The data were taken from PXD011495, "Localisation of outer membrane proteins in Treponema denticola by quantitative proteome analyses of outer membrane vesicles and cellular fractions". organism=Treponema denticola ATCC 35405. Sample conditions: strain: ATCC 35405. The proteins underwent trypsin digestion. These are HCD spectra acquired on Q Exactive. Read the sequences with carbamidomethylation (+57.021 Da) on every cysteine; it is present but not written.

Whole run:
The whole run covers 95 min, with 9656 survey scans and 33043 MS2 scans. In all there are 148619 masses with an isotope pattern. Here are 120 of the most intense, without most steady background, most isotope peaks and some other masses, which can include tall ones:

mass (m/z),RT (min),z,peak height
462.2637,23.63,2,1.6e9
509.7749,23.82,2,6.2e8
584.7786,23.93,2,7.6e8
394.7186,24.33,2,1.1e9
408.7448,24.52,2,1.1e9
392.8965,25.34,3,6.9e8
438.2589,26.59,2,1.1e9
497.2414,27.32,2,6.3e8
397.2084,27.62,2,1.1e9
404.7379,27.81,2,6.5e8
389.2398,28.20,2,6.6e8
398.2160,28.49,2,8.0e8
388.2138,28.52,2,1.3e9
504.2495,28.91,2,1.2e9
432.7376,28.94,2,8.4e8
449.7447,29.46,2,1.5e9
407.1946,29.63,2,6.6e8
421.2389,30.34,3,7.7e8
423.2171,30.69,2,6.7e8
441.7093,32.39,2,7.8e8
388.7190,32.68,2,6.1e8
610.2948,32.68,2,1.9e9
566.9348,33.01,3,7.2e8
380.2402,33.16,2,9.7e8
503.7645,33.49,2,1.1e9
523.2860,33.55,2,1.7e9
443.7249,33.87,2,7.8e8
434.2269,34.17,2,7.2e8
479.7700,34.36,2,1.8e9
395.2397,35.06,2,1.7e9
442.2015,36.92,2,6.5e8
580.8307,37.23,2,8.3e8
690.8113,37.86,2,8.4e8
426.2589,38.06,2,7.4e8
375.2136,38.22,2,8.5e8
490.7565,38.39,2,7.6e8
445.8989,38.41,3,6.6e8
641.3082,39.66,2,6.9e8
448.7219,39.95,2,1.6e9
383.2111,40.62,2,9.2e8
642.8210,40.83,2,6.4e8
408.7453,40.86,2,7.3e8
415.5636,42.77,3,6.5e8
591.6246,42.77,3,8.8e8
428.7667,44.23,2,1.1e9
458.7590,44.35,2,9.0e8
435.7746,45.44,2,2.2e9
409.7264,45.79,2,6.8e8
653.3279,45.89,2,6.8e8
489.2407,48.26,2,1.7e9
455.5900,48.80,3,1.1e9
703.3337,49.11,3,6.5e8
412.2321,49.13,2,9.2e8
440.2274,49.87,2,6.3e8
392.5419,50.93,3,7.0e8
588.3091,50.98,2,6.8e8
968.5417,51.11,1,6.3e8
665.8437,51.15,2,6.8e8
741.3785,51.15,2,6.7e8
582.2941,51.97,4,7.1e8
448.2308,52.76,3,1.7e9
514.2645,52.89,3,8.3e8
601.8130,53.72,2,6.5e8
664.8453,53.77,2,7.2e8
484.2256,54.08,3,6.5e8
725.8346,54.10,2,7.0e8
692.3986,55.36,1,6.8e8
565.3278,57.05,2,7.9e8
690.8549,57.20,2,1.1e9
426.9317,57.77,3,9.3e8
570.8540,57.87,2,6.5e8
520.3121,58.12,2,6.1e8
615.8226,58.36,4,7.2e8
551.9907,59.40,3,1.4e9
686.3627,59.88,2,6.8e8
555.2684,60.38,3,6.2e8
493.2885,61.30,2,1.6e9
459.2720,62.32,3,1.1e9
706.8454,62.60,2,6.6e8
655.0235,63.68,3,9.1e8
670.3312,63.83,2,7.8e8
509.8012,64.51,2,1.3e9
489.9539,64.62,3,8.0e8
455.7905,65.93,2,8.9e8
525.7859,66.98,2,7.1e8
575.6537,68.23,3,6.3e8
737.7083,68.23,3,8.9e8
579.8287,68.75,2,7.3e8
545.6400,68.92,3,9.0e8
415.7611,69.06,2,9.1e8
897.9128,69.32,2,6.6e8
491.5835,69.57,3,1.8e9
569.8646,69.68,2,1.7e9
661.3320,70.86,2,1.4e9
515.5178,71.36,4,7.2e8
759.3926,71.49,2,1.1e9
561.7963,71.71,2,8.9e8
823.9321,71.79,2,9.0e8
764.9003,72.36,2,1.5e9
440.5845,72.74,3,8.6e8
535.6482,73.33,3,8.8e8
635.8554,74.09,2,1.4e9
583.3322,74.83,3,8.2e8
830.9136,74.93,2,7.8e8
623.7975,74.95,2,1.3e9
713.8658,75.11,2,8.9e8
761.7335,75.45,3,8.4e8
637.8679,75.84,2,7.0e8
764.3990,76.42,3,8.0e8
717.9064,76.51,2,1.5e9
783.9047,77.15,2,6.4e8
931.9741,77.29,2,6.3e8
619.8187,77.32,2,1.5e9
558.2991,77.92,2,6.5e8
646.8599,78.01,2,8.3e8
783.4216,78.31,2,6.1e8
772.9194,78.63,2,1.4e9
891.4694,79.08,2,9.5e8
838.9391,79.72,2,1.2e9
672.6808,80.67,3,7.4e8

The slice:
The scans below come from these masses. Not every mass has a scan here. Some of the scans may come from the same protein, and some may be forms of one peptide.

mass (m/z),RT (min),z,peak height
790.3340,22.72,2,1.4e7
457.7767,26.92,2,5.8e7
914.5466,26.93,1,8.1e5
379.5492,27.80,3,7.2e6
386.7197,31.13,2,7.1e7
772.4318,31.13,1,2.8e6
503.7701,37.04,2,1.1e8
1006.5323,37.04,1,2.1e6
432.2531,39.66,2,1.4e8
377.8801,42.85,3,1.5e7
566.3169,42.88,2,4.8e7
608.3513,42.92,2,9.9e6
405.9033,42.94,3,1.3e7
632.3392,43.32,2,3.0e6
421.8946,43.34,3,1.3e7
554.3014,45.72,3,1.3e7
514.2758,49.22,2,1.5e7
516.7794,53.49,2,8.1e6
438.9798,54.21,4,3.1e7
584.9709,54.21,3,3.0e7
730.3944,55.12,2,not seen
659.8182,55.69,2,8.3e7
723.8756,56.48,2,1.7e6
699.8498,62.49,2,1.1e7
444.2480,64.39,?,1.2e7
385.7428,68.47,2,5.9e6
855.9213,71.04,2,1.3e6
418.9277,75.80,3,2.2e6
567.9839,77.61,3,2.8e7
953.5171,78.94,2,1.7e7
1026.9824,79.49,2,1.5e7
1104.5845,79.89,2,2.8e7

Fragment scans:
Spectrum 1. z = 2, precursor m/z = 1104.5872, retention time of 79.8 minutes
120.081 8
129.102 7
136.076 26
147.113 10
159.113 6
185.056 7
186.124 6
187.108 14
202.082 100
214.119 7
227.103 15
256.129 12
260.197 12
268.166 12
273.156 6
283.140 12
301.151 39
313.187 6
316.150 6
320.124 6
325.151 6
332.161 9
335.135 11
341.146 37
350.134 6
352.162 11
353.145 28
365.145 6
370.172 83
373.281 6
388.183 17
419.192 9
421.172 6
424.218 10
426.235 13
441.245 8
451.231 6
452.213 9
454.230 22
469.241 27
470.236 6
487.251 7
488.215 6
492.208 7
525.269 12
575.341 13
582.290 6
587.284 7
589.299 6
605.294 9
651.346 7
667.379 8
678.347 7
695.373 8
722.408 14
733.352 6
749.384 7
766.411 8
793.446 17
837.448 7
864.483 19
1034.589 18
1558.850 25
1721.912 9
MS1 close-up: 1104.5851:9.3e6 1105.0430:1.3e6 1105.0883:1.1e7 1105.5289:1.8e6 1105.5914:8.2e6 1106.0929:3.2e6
Labelled peaks: 202.08 = b_2, 370.17 = b_4-18, 301.15 = b_3, 341.15 = int PEN, 469.24 = b_5-18, 136.08 = Imm-Y, 1558.85 = y_15, 454.23 = int PENI, 864.48 = y_8, 1034.59 = y_10, 793.45 = y_7, 388.18 = b_4, 227.10 = int PE, 722.41 = y_6, 187.11 = int VS, 575.34 = y_5, 283.14 = b_3-18, 260.20 = y_2, 525.27 = int PENIA, 147.11 = y_1, 1721.91 = y_16, 120.08 = Imm-F, 185.06 = b_2-17, 214.12 = int NV, 487.25 = b_5, 129.10 = y_1-18, 373.28 = y_3, 313.19 = int AGLA, 421.17 = int AFSD, 186.12 = int NV-28, 159.11 = int VS-28, 273.16 = a_3, 582.29 = int PENIAG, 350.13 = int FSD, 316.15 = int SDI
Ranking: {"SNVSVYPENIAGLAAFSDIIK": "99%"}
Protein: SPFH domain/Band 7 family protein (TDE_0705, Q73PU1)

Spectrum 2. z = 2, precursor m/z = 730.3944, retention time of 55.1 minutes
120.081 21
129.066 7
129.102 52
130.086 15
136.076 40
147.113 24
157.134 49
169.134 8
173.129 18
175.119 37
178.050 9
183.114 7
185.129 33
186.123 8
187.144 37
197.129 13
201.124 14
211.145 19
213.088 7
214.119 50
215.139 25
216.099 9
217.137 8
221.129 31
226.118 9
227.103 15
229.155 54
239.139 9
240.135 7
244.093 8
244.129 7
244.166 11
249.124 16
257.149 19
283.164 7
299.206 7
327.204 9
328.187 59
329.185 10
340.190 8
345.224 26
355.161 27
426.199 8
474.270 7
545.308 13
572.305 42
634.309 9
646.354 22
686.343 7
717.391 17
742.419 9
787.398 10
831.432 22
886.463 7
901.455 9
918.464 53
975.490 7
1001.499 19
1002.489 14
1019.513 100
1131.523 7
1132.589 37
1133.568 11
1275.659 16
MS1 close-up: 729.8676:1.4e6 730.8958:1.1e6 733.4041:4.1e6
Labelled peaks: 1019.51 = y_10, 328.19 = b_3, 229.16 = int IE(+14.02)-28, 918.46 = y_9, 157.13 = a_2, 175.12 = y_1, 1132.59 = y_11, 187.14 = int IT-28, 185.13 = b_2, 345.22 = y_3, 215.14 = int IT, 831.43 = y_8, 646.35 = y_6, 1001.50 = y_10-18, 257.15 = int IE(+14.02), 717.39 = y_7, 1275.66 = y_12, 1002.49 = y_10-17, 197.13 = int IT-18, 545.31 = y_5, 239.14 = int IE(+14.02)-18, 226.12 = int ATA-18, 244.13 = int ATA, 474.27 = y_4
Ranking: {"AIE(+14.02)ITSNATAEGLR": "90%"}
Protein: SPFH domain/Band 7 family protein (TDE_0705, Q73PU1)

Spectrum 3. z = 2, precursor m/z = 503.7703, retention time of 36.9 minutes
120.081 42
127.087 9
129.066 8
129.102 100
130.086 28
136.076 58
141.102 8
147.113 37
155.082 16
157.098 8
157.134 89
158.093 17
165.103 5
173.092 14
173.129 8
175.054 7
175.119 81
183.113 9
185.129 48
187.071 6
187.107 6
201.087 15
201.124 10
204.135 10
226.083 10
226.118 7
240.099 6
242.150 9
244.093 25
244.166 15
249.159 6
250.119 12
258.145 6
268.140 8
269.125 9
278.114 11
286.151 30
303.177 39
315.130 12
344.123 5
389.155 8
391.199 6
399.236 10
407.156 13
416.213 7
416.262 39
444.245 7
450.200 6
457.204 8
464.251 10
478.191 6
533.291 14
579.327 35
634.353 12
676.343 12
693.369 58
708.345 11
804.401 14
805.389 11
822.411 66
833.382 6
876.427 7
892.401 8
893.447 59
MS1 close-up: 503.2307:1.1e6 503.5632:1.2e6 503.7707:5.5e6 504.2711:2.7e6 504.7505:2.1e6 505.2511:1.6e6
Labelled peaks: 157.13 = a_2, 175.12 = y_1, 822.41 = y_6, 893.45 = y_7, 136.08 = Imm-Y, 693.37 = y_5, 185.13 = b_2, 303.18 = y_2, 416.26 = y_3, 579.33 = y_4, 286.15 = y_2-17, 244.09 = int EN, 158.09 = y_1-17, 201.09 = int AE, 804.40 = y_6-18, 173.09 = int AE-28, 407.16 = int ENY, 250.12 = int NY-28, 676.34 = y_5-17, 315.13 = int AEN, 805.39 = y_6-17, 278.11 = int NY, 226.08 = int EN-18, 399.24 = y_3-17, 242.15 = int IQ, 876.43 = y_7-17, 391.20 = int NYI, 478.19 = int AENY
Ranking: {"LAENYIQR": "99%"}
Protein: SPFH domain/Band 7 family protein (TDE_0705, Q73PU1)

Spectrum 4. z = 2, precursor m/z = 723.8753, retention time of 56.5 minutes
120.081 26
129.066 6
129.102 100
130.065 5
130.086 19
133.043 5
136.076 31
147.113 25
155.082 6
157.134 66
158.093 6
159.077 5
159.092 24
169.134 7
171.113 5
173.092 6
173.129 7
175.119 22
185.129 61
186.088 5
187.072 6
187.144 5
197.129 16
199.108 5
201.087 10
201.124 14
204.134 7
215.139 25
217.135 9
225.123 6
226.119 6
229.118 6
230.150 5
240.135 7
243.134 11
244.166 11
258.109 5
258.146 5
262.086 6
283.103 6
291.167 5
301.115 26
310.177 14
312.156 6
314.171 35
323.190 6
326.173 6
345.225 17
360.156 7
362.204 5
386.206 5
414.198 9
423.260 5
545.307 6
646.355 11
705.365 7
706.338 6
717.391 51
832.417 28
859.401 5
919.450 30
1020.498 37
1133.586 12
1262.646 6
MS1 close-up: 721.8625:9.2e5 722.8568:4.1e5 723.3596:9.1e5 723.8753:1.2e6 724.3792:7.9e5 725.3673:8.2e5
Relative to scan 2, the neutral mass is about 13.04 Da lighter. The peaks in common include scan 2's b_2, y_1, y_3, y_5, y_6 and y_7.
Labelled peaks: 157.13 = a_2, 185.13 = b_2, 717.39 = y_7, 1020.50 = y_10, 314.17 = b_3, 919.45 = y_9, 832.42 = y_8, 215.14 = int IT, 175.12 = y_1, 345.23 = y_3, 197.13 = int IT-18, 1133.59 = y_11, 243.13 = int IE, 646.36 = y_6, 201.09 = int AE, 173.09 = int AT, 158.09 = y_1-17, 225.12 = int IE-18, 155.08 = int AT-18, 545.31 = y_5, 187.07 = int N(+0.98)A, 187.14 = int IT-28, 171.11 = int GL, 159.08 = int N(+0.98)A-28, 258.11 = int AEG
Ranking: {"AIEITSN(+0.98)ATAEGLR": "99%"}
Protein: SPFH domain/Band 7 family protein (TDE_0705, Q73PU1)

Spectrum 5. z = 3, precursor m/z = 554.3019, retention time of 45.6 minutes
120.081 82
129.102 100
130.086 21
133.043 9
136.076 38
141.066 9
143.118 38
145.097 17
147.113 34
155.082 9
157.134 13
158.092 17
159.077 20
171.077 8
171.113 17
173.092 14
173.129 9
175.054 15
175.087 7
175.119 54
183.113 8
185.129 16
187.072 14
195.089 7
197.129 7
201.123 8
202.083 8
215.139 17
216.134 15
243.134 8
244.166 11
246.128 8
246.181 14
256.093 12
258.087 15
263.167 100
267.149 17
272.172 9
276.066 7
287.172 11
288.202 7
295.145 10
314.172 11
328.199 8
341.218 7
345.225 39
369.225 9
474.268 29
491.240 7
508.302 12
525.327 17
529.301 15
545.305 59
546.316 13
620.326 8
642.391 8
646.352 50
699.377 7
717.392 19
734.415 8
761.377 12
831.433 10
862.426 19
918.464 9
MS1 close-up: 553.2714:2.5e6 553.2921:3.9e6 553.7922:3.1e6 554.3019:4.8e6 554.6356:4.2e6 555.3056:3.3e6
Compared with scan 2, the neutral mass is about 201.11 Da heavier. Shared peaks include scan 2's y_1, y_3, y_4, y_5, y_6, y_7, y_8 and y_9. Shifted by that mass: that scan's b_3 to 529.30 (b_5 here).
Labelled peaks: 545.31 = y_5, 175.12 = y_1, 646.35 = y_6, 345.23 = y_3, 474.27 = y_4, 717.39 = y_7, 158.09 = y_1-17, 529.30 = b_5, 216.13 = b_2, 287.17 = b_3, 314.17 = int AIE, 831.43 = y_8, 918.46 = y_9, 328.20 = y_3-17, 288.20 = y_2, 699.38 = y_7-18
Ranking: {"SKAIEITSNATAEGLR": "99%"}
Protein: SPFH domain/Band 7 family protein (TDE_0705, Q73PU1)

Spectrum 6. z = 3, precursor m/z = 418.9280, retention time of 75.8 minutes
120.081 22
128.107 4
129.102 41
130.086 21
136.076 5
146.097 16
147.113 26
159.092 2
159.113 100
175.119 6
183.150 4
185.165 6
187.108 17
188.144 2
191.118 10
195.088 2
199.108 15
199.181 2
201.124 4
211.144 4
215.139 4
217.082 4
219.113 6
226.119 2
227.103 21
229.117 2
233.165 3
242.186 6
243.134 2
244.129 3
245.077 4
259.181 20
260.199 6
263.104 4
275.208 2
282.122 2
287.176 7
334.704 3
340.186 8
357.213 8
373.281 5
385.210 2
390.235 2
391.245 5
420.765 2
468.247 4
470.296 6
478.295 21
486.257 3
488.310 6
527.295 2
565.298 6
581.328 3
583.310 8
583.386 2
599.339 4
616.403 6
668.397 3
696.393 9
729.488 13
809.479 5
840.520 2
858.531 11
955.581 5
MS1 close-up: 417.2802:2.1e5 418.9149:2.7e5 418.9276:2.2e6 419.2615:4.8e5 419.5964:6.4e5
Labelled peaks: 159.11 = a_2, 129.10 = y_1-18, 147.11 = y_1, 130.09 = y_1-17, 227.10 = int PE, 478.30 = y_8^2, 187.11 = b_2, 199.11 = int PE-28, 729.49 = y_6, 858.53 = y_7, 696.39 = int PELKDI, 340.19 = int LPE, 357.21 = int LKD, 583.31 = int PELKD, 260.20 = y_2, 242.19 = y_2-18, 470.30 = y_4-18, 488.31 = y_4, 616.40 = y_5, 955.58 = y_8, 373.28 = y_3, 215.14 = int EL-28, 183.15 = int LP-28, 201.12 = int DI-28, 211.14 = int LP, 486.26 = int ELKD, 244.13 = int KD, 229.12 = int DI, 243.13 = int EL, 840.52 = y_7-18, 420.77 = y_7-18^2
Ranking: {"SVLPELKDILK": "99%"}
Protein: Methyltransferase domain-containing protein (TDE_0216, Q73R75)

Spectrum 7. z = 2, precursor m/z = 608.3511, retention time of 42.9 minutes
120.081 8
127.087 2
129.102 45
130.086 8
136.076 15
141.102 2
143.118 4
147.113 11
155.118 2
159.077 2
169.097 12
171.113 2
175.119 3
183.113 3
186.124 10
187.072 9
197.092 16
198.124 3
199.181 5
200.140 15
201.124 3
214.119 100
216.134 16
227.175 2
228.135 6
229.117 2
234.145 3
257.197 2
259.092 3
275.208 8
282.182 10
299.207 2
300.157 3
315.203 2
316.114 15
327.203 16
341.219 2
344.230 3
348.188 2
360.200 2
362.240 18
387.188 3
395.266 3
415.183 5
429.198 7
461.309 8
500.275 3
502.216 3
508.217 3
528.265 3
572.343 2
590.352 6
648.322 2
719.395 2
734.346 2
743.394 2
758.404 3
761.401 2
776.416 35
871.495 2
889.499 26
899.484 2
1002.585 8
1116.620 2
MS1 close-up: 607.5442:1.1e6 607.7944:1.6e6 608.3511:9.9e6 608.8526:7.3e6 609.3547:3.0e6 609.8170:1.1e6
Labelled peaks: 214.12 = b_2, 129.10 = y_1-18, 776.42 = y_7, 889.50 = y_8, 362.24 = y_3, 216.13 = int SK, 327.20 = b_3, 197.09 = b_2-17, 200.14 = int NI-28, 316.11 = int GEE, 147.11 = y_1, 186.12 = a_2, 187.07 = int GE, 275.21 = y_2, 130.09 = y_1-17, 461.31 = y_4, 1002.59 = y_9, 429.20 = int LGEE, 590.35 = y_5, 228.14 = int NI, 199.18 = int IL-28, 415.18 = int GEEV, 143.12 = int LG-28, 300.16 = int LGE, 259.09 = int EE, 758.40 = y_7-18, 201.12 = int EV-28, 198.12 = int SK-18, 344.23 = y_3-18, 171.11 = int LG, 719.40 = y_6, 159.08 = int GE-28, 299.21 = a_3, 871.50 = y_8-18, 1116.62 = y_10, 315.20 = int VSK, 257.20 = y_2-18, 229.12 = int EV, 227.18 = int IL, 572.34 = y_5-18, 341.22 = int NIL, 360.20 = y_6^2
Ranking: {"VNILGEEVSKK": "99%"}
Protein: Putative ABC transporter ATP-binding protein TDE_2132 (TDE_2132, Q73KT5)

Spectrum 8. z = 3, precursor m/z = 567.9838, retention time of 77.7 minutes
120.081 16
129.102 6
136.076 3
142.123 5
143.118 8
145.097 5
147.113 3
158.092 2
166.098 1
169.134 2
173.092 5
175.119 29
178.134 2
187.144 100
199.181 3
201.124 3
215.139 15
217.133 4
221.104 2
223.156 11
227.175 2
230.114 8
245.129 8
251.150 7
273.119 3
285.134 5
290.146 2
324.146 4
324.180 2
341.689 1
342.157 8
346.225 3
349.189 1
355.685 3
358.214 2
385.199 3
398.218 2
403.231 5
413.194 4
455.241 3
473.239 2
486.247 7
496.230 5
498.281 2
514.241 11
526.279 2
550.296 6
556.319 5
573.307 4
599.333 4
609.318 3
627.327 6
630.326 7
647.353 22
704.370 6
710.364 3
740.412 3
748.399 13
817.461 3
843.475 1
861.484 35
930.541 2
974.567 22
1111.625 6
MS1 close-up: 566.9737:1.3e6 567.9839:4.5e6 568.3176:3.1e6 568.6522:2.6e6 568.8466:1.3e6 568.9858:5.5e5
Labelled peaks: 187.14 = a_2, 861.48 = y_7, 175.12 = y_1, 974.57 = y_8, 647.35 = y_5, 120.08 = Imm-F, 215.14 = b_2, 748.40 = y_6, 223.16 = int HI-28, 342.16 = int GFH, 230.11 = int TAG, 245.13 = int PF, 251.15 = int HI, 630.33 = y_5-17, 1111.63 = y_9, 550.30 = y_4, 173.09 = int TA, 145.10 = int TA-28, 285.13 = int FH, 556.32 = y_9^2, 403.23 = y_3, 413.19 = int AGFH, 217.13 = int PF-28, 573.31 = b_6-18, 273.12 = y_2-17, 355.69 = b_7-18^2, 199.18 = int IL-28, 710.36 = b_7-18, 455.24 = int GFHI, 358.21 = int PFI, 324.18 = y_5^2, 158.09 = y_1-17, 290.15 = y_2, 473.24 = int PFID, 398.22 = int FHI, 227.18 = int IL, 843.48 = y_7-18
Ranking: {"TLTAGFHILTPFIDR": "99%"}
Protein: SPFH domain/Band 7 family protein (TDE_0705, Q73PU1)

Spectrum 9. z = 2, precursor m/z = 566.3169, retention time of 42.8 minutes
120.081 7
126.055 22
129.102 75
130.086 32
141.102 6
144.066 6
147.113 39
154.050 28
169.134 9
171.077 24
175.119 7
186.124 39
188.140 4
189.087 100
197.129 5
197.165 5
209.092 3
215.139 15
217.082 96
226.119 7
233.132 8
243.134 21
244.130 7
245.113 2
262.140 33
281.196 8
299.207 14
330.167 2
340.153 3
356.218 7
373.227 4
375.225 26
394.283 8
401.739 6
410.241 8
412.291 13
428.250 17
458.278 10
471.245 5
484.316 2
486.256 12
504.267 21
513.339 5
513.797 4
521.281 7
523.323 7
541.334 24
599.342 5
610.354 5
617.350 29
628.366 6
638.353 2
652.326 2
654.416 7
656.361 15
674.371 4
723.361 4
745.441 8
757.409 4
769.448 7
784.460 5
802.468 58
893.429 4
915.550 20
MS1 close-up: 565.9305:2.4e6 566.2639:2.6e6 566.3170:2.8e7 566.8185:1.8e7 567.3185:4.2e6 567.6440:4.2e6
Labelled peaks: 189.09 = a_2, 217.08 = b_2, 129.10 = y_1-18, 802.47 = y_7, 147.11 = y_1, 186.12 = int GK, 262.14 = y_2, 130.09 = y_1-17, 617.35 = y_5, 375.23 = y_3, 243.13 = int EI, 504.27 = y_4, 915.55 = y_8, 428.25 = int EIGK, 215.14 = int EI-28, 299.21 = int IGK, 412.29 = int IGKL, 486.26 = y_4-18, 458.28 = y_8^2, 745.44 = y_6, 356.22 = int LEL, 244.13 = y_2-18, 628.37 = b_6, 401.74 = y_7^2, 610.35 = b_6-18, 784.46 = y_7-18, 599.34 = y_5-18, 471.25 = int LELD, 373.23 = y_6^2, 757.41 = b_7, 513.80 = y_9-18^2, 245.11 = y_2-17, 330.17 = b_3, 484.32 = int KLEL
Ranking: {"SEIGKLELDK": "99%"}
Protein: SPFH domain/Band 7 family protein (TDE_0705, Q73PU1)

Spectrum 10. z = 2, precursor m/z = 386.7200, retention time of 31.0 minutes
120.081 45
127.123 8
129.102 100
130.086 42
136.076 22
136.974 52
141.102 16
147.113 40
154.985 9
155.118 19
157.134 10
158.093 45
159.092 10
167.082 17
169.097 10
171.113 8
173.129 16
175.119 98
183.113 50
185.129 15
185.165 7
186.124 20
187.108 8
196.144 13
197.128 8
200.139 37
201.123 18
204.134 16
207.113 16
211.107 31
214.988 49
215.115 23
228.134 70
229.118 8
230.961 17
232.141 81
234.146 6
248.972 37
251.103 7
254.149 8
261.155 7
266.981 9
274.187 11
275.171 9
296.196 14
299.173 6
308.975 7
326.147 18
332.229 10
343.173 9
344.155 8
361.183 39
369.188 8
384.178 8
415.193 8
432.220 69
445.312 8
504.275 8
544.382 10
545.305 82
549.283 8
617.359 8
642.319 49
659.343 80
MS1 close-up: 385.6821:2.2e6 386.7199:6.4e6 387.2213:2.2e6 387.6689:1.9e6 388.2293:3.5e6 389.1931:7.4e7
Labelled peaks: 175.12 = y_1, 545.31 = y_5, 232.14 = y_2, 659.34 = y_6, 228.13 = b_2, 432.22 = y_4, 642.32 = y_6-17, 158.09 = y_1-17, 361.18 = y_3, 200.14 = a_2, 211.11 = b_2-17, 215.12 = y_2-17, 185.13 = int LA, 157.13 = int LA-28, 343.17 = y_3-18, 415.19 = y_4-17, 344.16 = y_3-17, 299.17 = int NLA
Ranking: {"INLAEGR": "99%"}
Protein: SPFH domain/Band 7 family protein (TDE_0705, Q73PU1)

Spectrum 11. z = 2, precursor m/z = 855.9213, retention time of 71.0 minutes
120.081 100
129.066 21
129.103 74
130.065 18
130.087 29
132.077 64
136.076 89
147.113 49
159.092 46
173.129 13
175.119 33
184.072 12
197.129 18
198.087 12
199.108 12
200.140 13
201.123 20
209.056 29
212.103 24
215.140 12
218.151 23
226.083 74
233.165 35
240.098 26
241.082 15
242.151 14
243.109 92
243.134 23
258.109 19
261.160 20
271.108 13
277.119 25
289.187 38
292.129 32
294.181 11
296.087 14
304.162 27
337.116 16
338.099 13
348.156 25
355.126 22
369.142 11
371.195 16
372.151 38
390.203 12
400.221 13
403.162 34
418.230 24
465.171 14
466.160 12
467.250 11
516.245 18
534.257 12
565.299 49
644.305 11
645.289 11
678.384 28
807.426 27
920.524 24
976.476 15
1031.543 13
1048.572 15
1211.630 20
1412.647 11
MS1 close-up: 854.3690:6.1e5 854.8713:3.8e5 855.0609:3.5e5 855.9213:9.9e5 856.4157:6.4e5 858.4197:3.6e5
Labelled peaks: 120.08 = Imm-F, 243.11 = b_2, 136.08 = Imm-Y, 226.08 = b_2-17, 129.10 = y_1-18, 565.30 = y_5, 147.11 = y_1, 372.15 = b_3, 289.19 = y_3, 233.17 = int IF-28, 292.13 = int QY, 130.09 = y_1-17, 678.38 = y_6, 807.43 = y_7, 240.10 = int QE-18, 348.16 = int FEA, 277.12 = int FE, 418.23 = y_4, 218.15 = y_2, 243.13 = int LE, 355.13 = b_3-17, 261.16 = int IF, 1211.63 = y_10, 201.12 = y_2-17, 258.11 = int QE, 371.20 = int QLE, 1048.57 = y_9, 242.15 = int QL, 200.14 = y_2-18, 1031.54 = y_9-17, 400.22 = y_4-18, 215.14 = int LE-28, 534.26 = int YQLE, 390.20 = int EIF
Ranking: {"NQEQYQLEIFEAAK": "99%"}
Protein: Methyltransferase domain-containing protein (TDE_0216, Q73R75)

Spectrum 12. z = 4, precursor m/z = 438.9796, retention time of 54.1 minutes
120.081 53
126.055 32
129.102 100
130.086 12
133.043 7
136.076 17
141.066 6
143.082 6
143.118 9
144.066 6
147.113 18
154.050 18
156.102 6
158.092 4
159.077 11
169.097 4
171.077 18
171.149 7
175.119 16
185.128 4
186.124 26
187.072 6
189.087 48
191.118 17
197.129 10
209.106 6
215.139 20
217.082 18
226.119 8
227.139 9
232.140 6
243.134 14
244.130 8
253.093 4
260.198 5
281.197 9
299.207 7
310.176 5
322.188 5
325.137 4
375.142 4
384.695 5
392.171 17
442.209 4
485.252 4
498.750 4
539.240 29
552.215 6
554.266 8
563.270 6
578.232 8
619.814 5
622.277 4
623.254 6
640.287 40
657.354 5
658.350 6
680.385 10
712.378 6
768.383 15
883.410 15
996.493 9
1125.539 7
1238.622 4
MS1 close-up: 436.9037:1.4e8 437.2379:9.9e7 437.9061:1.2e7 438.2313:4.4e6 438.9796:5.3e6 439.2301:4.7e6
Relative to scan 9, this peptide measures about 621.27 Da heavier. Shared peaks include that scan's b_2. Shifted by that mass: that scan's y_1 to 768.38 (y_6 here), y_2 to 883.41 (y_7 here), y_3 to 996.49 (y_8 here), y_4 to 1125.54 (y_9 here), y_5 to 1238.62 (y_10 here).
Labelled peaks: 120.08 = Imm-F, 189.09 = a_2, 640.29 = y_5, 539.24 = y_4, 186.12 = int GK, 215.14 = int EI-28, 217.08 = b_2, 392.17 = y_3, 175.12 = y_1, 768.38 = y_6, 883.41 = y_7, 243.13 = int EI, 996.49 = y_8, 244.13 = int DK, 554.27 = y_9-18^2, 1125.54 = y_9, 299.21 = int IGK, 133.04 = Imm-C(cam), 712.38 = y_12^2, 563.27 = y_9^2, 232.14 = y_2, 619.81 = y_10^2, 384.70 = y_6^2, 442.21 = y_7^2, 375.14 = y_3-17, 158.09 = y_1-17, 498.75 = y_8^2, 622.28 = y_5-18, 1238.62 = y_10
Ranking: {"SEIGKLELDKTFCGR": "99%"}
Protein: SPFH domain/Band 7 family protein (TDE_0705, Q73PU1)

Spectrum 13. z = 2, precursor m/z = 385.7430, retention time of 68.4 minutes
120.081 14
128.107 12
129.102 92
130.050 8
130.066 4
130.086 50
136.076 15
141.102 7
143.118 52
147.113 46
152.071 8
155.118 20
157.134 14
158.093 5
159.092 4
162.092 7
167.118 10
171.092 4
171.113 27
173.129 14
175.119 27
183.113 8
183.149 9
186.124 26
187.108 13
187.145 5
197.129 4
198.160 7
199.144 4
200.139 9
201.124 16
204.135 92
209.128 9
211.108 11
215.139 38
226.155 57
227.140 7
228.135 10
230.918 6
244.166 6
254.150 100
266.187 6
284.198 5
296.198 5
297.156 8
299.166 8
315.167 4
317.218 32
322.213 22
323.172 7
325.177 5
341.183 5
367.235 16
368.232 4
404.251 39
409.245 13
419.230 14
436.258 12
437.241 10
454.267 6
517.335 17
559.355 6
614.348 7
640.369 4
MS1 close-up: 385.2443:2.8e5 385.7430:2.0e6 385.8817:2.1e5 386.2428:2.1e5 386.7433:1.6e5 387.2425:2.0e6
Labelled peaks: 254.15 = b_2, 204.14 = y_2, 129.10 = y_1-18, 226.16 = a_2, 143.12 = int LG-28, 130.09 = y_1-17, 147.11 = y_1, 404.25 = y_4, 317.22 = y_3, 171.11 = int LG, 186.12 = y_2-18, 517.34 = y_5, 367.24 = b_3, 201.12 = int IS, 173.13 = int IS-28, 187.11 = y_2-17, 436.26 = b_4-18, 228.14 = int NI, 437.24 = b_4-17, 200.14 = int NI-28, 297.16 = int NIS-18, 183.11 = int IS-18, 614.35 = y_6-17, 454.27 = b_4, 315.17 = int NIS
Ranking: {"(+26.02)-INISLGK": "90%"}
Protein: SPFH domain/Band 7 family protein (TDE_0705, Q73PU1)

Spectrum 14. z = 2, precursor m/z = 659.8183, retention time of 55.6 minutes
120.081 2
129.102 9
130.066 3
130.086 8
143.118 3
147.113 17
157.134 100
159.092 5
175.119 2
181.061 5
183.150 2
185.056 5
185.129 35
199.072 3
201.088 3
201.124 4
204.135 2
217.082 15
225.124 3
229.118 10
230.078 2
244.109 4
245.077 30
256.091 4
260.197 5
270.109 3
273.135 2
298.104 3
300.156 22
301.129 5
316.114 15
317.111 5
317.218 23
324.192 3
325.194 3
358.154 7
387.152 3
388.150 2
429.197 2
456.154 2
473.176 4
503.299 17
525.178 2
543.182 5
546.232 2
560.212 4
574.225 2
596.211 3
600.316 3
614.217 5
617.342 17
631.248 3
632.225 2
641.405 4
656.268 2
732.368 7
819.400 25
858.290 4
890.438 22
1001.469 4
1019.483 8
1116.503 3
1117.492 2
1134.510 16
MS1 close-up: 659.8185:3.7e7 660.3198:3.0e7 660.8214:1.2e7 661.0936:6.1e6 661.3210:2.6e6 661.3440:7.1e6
Labelled peaks: 157.13 = a_2, 185.13 = b_2, 245.08 = int DE, 819.40 = y_7, 317.22 = y_3, 300.16 = b_3, 890.44 = y_8, 503.30 = y_4, 147.11 = y_1, 617.34 = y_5, 1134.51 = y_10, 316.11 = int DEA, 217.08 = int DE-28, 229.12 = int LD, 129.10 = y_1-18, 1019.48 = y_9, 130.09 = y_1-17, 732.37 = y_6, 358.15 = int NWG, 159.09 = Imm-W, 317.11 = int SDN, 301.13 = int NW, 260.20 = y_2, 244.11 = int WG, 201.12 = int LD-28, 1001.47 = y_9-18, 473.18 = int DNWG, 298.10 = int DEA-18, 201.09 = int EA, 600.32 = y_5-17, 1116.50 = y_10-18, 1117.49 = y_10-17, 388.15 = int ASDN, 230.08 = int DN, 273.14 = int NW-28, 429.20 = b_4
Ranking: {"ALDEASDNWGIK": "99%"}
Protein: SPFH domain/Band 7 family protein (TDE_0705, Q73PU1)

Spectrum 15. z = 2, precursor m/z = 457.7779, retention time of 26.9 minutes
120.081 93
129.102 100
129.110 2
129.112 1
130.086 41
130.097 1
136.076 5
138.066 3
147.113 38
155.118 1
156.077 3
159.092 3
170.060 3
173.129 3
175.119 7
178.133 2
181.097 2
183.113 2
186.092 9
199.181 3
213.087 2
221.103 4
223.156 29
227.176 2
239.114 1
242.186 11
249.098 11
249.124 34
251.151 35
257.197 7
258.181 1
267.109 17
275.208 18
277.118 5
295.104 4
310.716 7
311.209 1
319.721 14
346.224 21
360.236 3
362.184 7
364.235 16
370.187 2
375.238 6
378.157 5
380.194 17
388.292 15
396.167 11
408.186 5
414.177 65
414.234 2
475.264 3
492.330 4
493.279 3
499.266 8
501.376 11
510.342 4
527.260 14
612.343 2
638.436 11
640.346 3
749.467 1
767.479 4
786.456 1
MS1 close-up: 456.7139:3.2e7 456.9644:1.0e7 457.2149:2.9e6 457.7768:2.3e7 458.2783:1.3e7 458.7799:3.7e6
Labelled peaks: 129.10 = y_1-18, 120.08 = Imm-F, 414.18 = b_3, 130.09 = y_1-17, 147.11 = y_1, 251.15 = int HI, 249.12 = a_2, 223.16 = int HI-28, 275.21 = y_2, 267.11 = int EH, 380.19 = int EHI, 364.24 = int HII, 388.29 = y_3, 527.26 = b_4, 319.72 = y_5^2, 249.10 = int EH-18, 501.38 = y_4, 242.19 = int IK, 638.44 = y_5, 396.17 = b_3-18, 499.27 = a_4, 257.20 = y_2-18, 362.18 = int EHI-18, 375.24 = y_6-18^2, 277.12 = b_2, 767.48 = y_6, 492.33 = int HIIK, 199.18 = int II-28, 640.35 = b_5, 493.28 = int EHII, 227.18 = int II, 749.47 = y_6-18, 258.18 = y_2-17, 239.11 = int EH-28, 311.21 = y_5-17^2
Ranking: {"FEHIIKK": "99%"}
Protein: SPFH domain/Band 7 family protein (TDE_0705, Q73PU1)

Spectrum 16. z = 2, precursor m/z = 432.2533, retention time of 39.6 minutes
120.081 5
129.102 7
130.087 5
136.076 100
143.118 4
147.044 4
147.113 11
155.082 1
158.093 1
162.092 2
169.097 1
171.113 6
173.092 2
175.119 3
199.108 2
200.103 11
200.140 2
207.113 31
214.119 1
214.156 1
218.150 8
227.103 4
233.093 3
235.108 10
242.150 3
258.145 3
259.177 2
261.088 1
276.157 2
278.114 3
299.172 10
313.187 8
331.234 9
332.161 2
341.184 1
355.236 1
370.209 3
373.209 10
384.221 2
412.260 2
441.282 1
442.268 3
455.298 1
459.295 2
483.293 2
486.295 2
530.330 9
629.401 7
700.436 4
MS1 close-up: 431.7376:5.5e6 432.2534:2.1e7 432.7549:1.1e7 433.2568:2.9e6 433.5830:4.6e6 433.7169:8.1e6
Labelled peaks: 136.08 = Imm-Y, 207.11 = a_2, 200.10 = int AQ, 147.11 = y_1, 235.11 = b_2, 299.17 = int VAQ, 530.33 = y_5, 331.23 = y_3, 313.19 = int AQL, 218.15 = y_2, 129.10 = y_1-18, 629.40 = y_6, 171.11 = int AV, 130.09 = y_1-17, 143.12 = int AV-28, 700.44 = y_7, 242.15 = int QL, 370.21 = int AVAQ, 442.27 = y_4-17, 459.30 = y_4, 200.14 = y_2-18, 441.28 = y_4-18, 214.16 = int QL-28
Ranking: {"YAVAQLAK": "99%"}
Protein: SPFH domain/Band 7 family protein (TDE_0705, Q73PU1)

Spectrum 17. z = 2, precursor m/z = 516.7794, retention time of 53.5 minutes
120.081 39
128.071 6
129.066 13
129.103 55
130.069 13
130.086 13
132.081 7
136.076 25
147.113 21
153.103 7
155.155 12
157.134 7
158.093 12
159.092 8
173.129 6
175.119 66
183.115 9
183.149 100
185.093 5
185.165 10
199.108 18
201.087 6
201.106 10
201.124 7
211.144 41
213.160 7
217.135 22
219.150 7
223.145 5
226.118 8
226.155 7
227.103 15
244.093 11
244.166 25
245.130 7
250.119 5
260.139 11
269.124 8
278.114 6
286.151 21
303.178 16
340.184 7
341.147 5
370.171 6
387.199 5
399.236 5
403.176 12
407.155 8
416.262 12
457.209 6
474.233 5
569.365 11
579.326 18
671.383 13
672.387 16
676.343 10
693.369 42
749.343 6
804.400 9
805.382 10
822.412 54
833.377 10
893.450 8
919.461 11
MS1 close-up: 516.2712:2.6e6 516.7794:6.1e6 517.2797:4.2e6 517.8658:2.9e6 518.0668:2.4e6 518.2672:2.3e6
Against scan 3, the neutral mass is about 26.02 Da heavier. The peaks in common include scan 3's y_1, y_2, y_3, y_4, y_5, y_6 and y_7. Shifted by that mass: that scan's b_2 to 211.14.
Labelled peaks: 183.15 = a_2, 175.12 = y_1, 822.41 = y_6, 693.37 = y_5, 211.14 = b_2, 136.08 = Imm-Y, 286.15 = y_2-17, 579.33 = y_4, 303.18 = y_2, 158.09 = y_1-17, 416.26 = y_3, 244.09 = int EN, 676.34 = y_5-17, 805.38 = y_6-17, 804.40 = y_6-18, 893.45 = y_7, 407.16 = int ENY, 340.18 = b_3, 201.09 = int AE, 278.11 = int NY, 399.24 = y_3-17, 250.12 = int NY-28
Ranking: {"(+26.02)-LAENYIQR": "85%", "something else": "15%"}
Protein: SPFH domain/Band 7 family protein (TDE_0705, Q73PU1)

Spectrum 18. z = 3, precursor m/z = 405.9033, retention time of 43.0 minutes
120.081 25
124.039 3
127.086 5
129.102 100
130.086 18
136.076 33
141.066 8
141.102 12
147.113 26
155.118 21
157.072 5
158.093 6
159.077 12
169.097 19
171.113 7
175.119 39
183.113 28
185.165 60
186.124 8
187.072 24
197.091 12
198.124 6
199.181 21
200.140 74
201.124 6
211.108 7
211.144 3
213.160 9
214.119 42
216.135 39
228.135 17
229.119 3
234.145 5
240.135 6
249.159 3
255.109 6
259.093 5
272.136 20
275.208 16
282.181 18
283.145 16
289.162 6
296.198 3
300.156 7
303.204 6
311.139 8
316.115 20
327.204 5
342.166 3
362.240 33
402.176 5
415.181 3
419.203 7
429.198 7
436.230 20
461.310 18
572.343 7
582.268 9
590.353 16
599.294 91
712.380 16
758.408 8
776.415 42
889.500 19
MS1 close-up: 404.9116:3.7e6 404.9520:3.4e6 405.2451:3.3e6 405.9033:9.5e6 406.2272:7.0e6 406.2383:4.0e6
Same neutral mass as scan 7, in a different charge state and at about the same time. The peaks in common include scan 7's b_3, y_1, y_2, y_3, y_4, y_5, y_7 and y_8.
Labelled peaks: 129.10 = y_1-18, 776.42 = y_7, 214.12 = b_2, 362.24 = y_3, 147.11 = y_1, 316.12 = int GEE, 889.50 = y_8, 461.31 = y_4, 130.09 = y_1-17, 275.21 = y_2, 590.35 = y_5, 197.09 = b_2-17, 758.41 = y_7-18, 186.12 = a_2, 572.34 = y_5-18, 429.20 = int LGEE, 300.16 = int LGE, 327.20 = b_3, 415.18 = int GEEV
Ranking: {"VNILGEEVSKK": "99%"}
Protein: Putative ABC transporter ATP-binding protein TDE_2132 (TDE_2132, Q73KT5)

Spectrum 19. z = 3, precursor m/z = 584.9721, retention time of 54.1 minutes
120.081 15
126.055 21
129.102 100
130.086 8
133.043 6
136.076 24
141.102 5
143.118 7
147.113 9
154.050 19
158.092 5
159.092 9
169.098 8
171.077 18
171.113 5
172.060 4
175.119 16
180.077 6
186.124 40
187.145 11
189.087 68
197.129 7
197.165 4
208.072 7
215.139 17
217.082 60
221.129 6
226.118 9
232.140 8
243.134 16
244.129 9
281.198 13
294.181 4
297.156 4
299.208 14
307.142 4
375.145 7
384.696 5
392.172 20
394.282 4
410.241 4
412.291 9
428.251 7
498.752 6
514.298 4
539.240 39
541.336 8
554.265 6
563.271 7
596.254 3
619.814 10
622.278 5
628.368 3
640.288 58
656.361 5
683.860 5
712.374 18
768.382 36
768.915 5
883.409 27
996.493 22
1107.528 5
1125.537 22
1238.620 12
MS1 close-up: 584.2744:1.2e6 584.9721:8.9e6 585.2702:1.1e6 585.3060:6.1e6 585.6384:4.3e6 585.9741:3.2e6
The same neutral mass as scan 12, at another charge and at about the same time. The peaks in common include that scan's y_7, y_8, y_8^2, y_9, y_9^2, y_10, y_10^2 and y_12^2.
Labelled peaks: 189.09 = a_2, 217.08 = b_2, 640.29 = y_5, 186.12 = int GK, 539.24 = y_4, 768.38 = y_6, 883.41 = y_7, 996.49 = y_8, 1125.54 = y_9, 392.17 = y_3, 712.37 = y_12^2, 215.14 = int EI-28, 175.12 = y_1, 243.13 = int EI, 120.08 = Imm-F, 299.21 = int IGK, 1238.62 = y_10, 619.81 = y_10^2, 244.13 = int DK, 412.29 = int IGKL, 232.14 = y_2, 375.15 = y_3-17, 428.25 = int EIGK, 563.27 = y_9^2, 143.12 = int IG-28, 133.04 = Imm-C(cam), 498.75 = y_8^2, 554.27 = y_9-18^2, 768.92 = y_13^2, 683.86 = y_11^2, 622.28 = y_5-18, 384.70 = y_6^2, 158.09 = y_1-17, 171.11 = int IG, 1107.53 = y_9-18, 628.37 = b_6
Ranking: {"SEIGKLELDKTFCGR": "99%"}
Protein: SPFH domain/Band 7 family protein (TDE_0705, Q73PU1)

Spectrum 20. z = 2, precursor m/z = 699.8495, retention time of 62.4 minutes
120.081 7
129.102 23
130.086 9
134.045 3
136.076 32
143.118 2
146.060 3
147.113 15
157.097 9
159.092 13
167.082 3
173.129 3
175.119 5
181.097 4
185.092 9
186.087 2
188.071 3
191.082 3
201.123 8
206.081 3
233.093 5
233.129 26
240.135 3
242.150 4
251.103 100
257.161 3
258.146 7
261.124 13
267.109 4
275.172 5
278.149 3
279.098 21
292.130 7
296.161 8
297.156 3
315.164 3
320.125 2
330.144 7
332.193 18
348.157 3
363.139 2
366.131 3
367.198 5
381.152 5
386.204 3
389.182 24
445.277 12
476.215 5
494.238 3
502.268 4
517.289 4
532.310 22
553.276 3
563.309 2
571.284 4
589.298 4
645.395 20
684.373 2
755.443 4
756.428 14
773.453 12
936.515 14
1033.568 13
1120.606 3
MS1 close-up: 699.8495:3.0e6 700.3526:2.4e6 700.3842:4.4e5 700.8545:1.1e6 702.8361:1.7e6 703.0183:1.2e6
Labelled peaks: 251.10 = a_2, 136.08 = Imm-Y, 233.13 = int PY-28, 389.18 = int PYQ, 129.10 = y_1-18, 532.31 = y_5, 279.10 = b_2, 645.40 = y_6, 332.19 = y_3, 147.11 = y_1, 936.52 = y_8, 756.43 = y_7-17, 1033.57 = y_9, 261.12 = int PY, 773.45 = y_7, 445.28 = y_4, 185.09 = int SP, 157.10 = int SP-28, 130.09 = y_1-17, 201.12 = int LS, 292.13 = int YQ, 330.14 = int YSP-18, 258.15 = y_2-17, 476.22 = int SPYQ, 275.17 = y_2, 502.27 = int PYQL, 242.15 = int QL, 755.44 = y_7-18, 517.29 = y_9^2, 589.30 = int PYQLS, 1120.61 = y_10, 173.13 = int LS-28, 257.16 = y_2-18, 167.08 = int SP-18, 366.13 = b_3, 315.16 = y_3-17, 386.20 = int SLGQ, 348.16 = int YSP, 186.09 = int GQ
Ranking: {"DYSPYQLSLGQK": "99%"}
Protein: Putative ABC transporter ATP-binding protein TDE_2132 (TDE_2132, Q73KT5)

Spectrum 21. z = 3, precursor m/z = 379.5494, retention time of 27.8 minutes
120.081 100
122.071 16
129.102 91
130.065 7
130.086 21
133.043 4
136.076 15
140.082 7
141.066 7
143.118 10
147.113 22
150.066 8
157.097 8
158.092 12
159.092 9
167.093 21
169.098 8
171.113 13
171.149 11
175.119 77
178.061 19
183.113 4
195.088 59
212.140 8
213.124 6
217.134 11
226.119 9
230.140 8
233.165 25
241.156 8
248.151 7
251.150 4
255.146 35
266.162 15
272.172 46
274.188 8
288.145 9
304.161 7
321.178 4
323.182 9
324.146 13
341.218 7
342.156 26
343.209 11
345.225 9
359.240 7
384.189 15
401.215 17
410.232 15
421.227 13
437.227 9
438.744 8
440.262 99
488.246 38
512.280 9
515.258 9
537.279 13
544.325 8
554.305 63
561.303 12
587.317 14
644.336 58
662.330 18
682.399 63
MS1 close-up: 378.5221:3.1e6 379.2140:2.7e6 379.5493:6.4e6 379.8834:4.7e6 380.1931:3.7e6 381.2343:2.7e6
Labelled peaks: 120.08 = Imm-F, 440.26 = y_4, 175.12 = y_1, 682.40 = y_6, 554.31 = y_5, 195.09 = int GH, 272.17 = y_2, 255.15 = y_2-17, 342.16 = int FGH, 233.17 = a_2, 167.09 = int GH-28, 266.16 = int HK, 410.23 = y_7^2, 537.28 = y_5-17, 158.09 = y_1-17, 343.21 = y_3, 437.23 = b_4-18, 323.18 = int GHK, 512.28 = y_9^2, 169.10 = int PA, 438.74 = y_8^2
Ranking: {"LFGHKNPAPR": "99%"}
Protein: Putative ABC transporter ATP-binding protein TDE_2132 (TDE_2132, Q73KT5)

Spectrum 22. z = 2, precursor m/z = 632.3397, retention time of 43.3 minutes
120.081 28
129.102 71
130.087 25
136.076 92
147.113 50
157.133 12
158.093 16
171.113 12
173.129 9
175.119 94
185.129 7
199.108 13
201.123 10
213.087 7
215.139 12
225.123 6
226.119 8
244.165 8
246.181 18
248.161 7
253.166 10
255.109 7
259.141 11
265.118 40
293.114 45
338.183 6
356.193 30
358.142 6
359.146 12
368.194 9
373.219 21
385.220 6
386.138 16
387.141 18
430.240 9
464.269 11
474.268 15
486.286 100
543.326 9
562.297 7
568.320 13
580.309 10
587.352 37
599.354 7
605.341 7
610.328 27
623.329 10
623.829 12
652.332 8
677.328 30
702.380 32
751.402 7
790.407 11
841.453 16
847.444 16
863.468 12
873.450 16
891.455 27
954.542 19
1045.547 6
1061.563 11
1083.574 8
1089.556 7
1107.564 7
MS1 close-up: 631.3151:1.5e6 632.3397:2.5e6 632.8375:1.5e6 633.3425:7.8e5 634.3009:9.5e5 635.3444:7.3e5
Labelled peaks: 486.29 = y_8^2, 175.12 = y_1, 136.08 = Imm-Y, 293.11 = b_2, 265.12 = a_2, 587.35 = y_5, 702.38 = y_6, 356.19 = y_3-17, 677.33 = b_5, 891.46 = b_7, 373.22 = y_3, 954.54 = y_8-17, 158.09 = y_1-17, 873.45 = b_7-18, 841.45 = y_7-17, 474.27 = y_4, 199.11 = int TP, 863.47 = a_7, 623.83 = p-17^2, 171.11 = int TP-28, 215.14 = int IT, 1061.56 = a_9, 259.14 = y_2-17, 790.41 = b_6, 623.33 = p-18^2, 1083.57 = y_9-17, 562.30 = b_4, 1089.56 = b_9, 385.22 = int IRD
Ranking: {"YEIRDITPTR": "99%"}
Protein: SPFH domain/Band 7 family protein (TDE_0705, Q73PU1)

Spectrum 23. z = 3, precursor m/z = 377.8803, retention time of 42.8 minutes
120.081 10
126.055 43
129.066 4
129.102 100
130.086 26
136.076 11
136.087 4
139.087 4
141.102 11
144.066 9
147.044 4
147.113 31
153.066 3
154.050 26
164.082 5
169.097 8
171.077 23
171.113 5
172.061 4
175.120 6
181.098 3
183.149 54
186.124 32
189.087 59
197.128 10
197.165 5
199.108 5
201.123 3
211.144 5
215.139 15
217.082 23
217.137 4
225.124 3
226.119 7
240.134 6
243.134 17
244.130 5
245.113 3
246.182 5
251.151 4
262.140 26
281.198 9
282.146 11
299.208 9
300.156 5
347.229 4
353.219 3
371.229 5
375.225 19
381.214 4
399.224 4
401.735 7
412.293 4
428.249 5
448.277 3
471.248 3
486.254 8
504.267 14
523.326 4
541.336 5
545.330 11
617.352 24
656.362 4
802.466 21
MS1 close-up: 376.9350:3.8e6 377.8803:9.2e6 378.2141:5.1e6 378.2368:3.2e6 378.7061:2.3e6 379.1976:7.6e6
Same neutral mass as scan 9, in a different charge state and at about the same time. The peaks in common include that scan's b_2, y_1, y_2, y_3, y_4, y_5, y_7 and y_7^2.
Labelled peaks: 129.10 = y_1-18, 189.09 = a_2, 147.11 = y_1, 262.14 = y_2, 130.09 = y_1-17, 617.35 = y_5, 217.08 = b_2, 802.47 = y_7, 375.23 = y_3, 504.27 = y_4, 282.15 = int EIG-18, 299.21 = int IGK, 486.25 = y_4-18, 401.74 = y_7^2, 300.16 = int EIG, 428.25 = int EIGK, 244.13 = y_2-18, 371.23 = int KLE, 412.29 = int IGKL, 471.25 = int LELD, 245.11 = y_2-17, 353.22 = int KLE-18
Ranking: {"SEIGKLELDK": "99%"}
Protein: SPFH domain/Band 7 family protein (TDE_0705, Q73PU1)

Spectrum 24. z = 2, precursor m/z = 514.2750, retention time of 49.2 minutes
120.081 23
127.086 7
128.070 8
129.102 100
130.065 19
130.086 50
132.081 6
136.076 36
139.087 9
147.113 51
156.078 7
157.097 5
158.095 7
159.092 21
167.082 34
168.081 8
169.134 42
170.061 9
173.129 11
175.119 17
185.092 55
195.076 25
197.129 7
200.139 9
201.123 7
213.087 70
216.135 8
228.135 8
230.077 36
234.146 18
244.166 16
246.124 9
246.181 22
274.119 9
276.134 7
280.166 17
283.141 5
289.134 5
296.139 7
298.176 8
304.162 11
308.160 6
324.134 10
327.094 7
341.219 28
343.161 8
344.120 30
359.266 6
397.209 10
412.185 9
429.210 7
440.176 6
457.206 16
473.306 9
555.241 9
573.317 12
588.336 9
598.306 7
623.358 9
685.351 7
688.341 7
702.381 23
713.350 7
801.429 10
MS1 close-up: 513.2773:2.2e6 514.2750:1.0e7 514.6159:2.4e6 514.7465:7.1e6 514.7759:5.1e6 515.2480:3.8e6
Labelled peaks: 129.10 = y_1-18, 213.09 = b_2, 185.09 = a_2, 147.11 = y_1, 130.09 = y_1-17, 344.12 = int NDN, 195.08 = b_2-18, 702.38 = y_6, 246.18 = y_2, 457.21 = int LNDN, 588.34 = y_5, 473.31 = y_4, 555.24 = b_5, 298.18 = a_3, 343.16 = int LND, 128.07 = a_1, 685.35 = y_6-17, 359.27 = y_3, 308.16 = b_3-18
Ranking: {"(+26.02)-EGLNDNIVK": "75%", "something else": "25%"}
Protein: SPFH domain/Band 7 family protein (TDE_0705, Q73PU1), if the peptide is right

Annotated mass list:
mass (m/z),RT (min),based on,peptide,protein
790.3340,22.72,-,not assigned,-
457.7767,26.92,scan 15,FEHIIKK,SPFH domain/Band 7 family protein (Q73PU1)
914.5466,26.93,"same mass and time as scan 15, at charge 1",FEHIIKK,SPFH domain/Band 7 family protein (Q73PU1)
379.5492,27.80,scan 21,LFGHKNPAPR,TDE_2132
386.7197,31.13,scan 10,INLAEGR,SPFH domain/Band 7 family protein (Q73PU1)
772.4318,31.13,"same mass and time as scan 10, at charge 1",INLAEGR,SPFH domain/Band 7 family protein (Q73PU1)
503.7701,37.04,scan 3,LAENYIQR,SPFH domain/Band 7 family protein (Q73PU1)
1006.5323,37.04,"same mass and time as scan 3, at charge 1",LAENYIQR,SPFH domain/Band 7 family protein (Q73PU1)
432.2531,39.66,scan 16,YAVAQLAK,SPFH domain/Band 7 family protein (Q73PU1)
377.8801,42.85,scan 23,SEIGKLELDK,SPFH domain/Band 7 family protein (Q73PU1)
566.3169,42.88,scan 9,SEIGKLELDK,SPFH domain/Band 7 family protein (Q73PU1)
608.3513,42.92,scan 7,VNILGEEVSKK,TDE_2132
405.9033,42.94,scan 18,VNILGEEVSKK,TDE_2132
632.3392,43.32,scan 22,YEIRDITPTR,SPFH domain/Band 7 family protein (Q73PU1)
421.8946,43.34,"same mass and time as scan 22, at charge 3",YEIRDITPTR,SPFH domain/Band 7 family protein (Q73PU1)
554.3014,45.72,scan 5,SKAIEITSNATAEGLR,SPFH domain/Band 7 family protein (Q73PU1)
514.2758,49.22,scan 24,(+26.02)-EGLNDNIVK (uncertain),"SPFH domain/Band 7 family protein (Q73PU1), if the peptide is right"
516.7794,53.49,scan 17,(+26.02)-LAENYIQR,SPFH domain/Band 7 family protein (Q73PU1)
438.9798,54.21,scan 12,SEIGKLELDKTFCGR,SPFH domain/Band 7 family protein (Q73PU1)
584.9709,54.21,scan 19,SEIGKLELDKTFCGR,SPFH domain/Band 7 family protein (Q73PU1)
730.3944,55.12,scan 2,AIE(+14.02)ITSNATAEGLR,SPFH domain/Band 7 family protein (Q73PU1)
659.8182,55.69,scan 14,ALDEASDNWGIK,SPFH domain/Band 7 family protein (Q73PU1)
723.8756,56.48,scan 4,AIEITSN(+0.98)ATAEGLR,SPFH domain/Band 7 family protein (Q73PU1)
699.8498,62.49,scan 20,DYSPYQLSLGQK,TDE_2132
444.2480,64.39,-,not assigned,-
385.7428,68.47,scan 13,(+26.02)-INISLGK,SPFH domain/Band 7 family protein (Q73PU1)
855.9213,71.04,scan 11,NQEQYQLEIFEAAK,Methyltransferase domain-containing protein (Q73R75)
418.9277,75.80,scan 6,SVLPELKDILK,Methyltransferase domain-containing protein (Q73R75)
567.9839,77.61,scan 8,TLTAGFHILTPFIDR,SPFH domain/Band 7 family protein (Q73PU1)
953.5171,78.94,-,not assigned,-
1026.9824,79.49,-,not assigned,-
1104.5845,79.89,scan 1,SNVSVYPENIAGLAAFSDIIK,SPFH domain/Band 7 family protein (Q73PU1)

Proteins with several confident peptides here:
- Scans 1, 2, 3, 4, 5, 8, 9, 10, 12, 13, 14, 15, 16, 17, 19, 22 and 23: 13 peptides of SPFH domain/Band 7 family protein (TDE_0705, Q73PU1). These scans cover residues 39-53, 105-112, 117-131, 141-152, 156-165, 196-202, 218-240 and 259-294 of its 309 residues. Scan 24 may belong here too.
- Scans 6 and 11: 2 peptides of Methyltransferase domain-containing protein (TDE_0216, Q73R75). These scans cover residues 45-58 and 177-187 of its 411 residues.
- Scans 7, 18, 20 and 21: 3 peptides of Putative ABC transporter ATP-binding protein TDE_2132 (TDE_2132, Q73KT5). These scans cover residues 60-70, 131-142 and 243-252 of its 261 residues.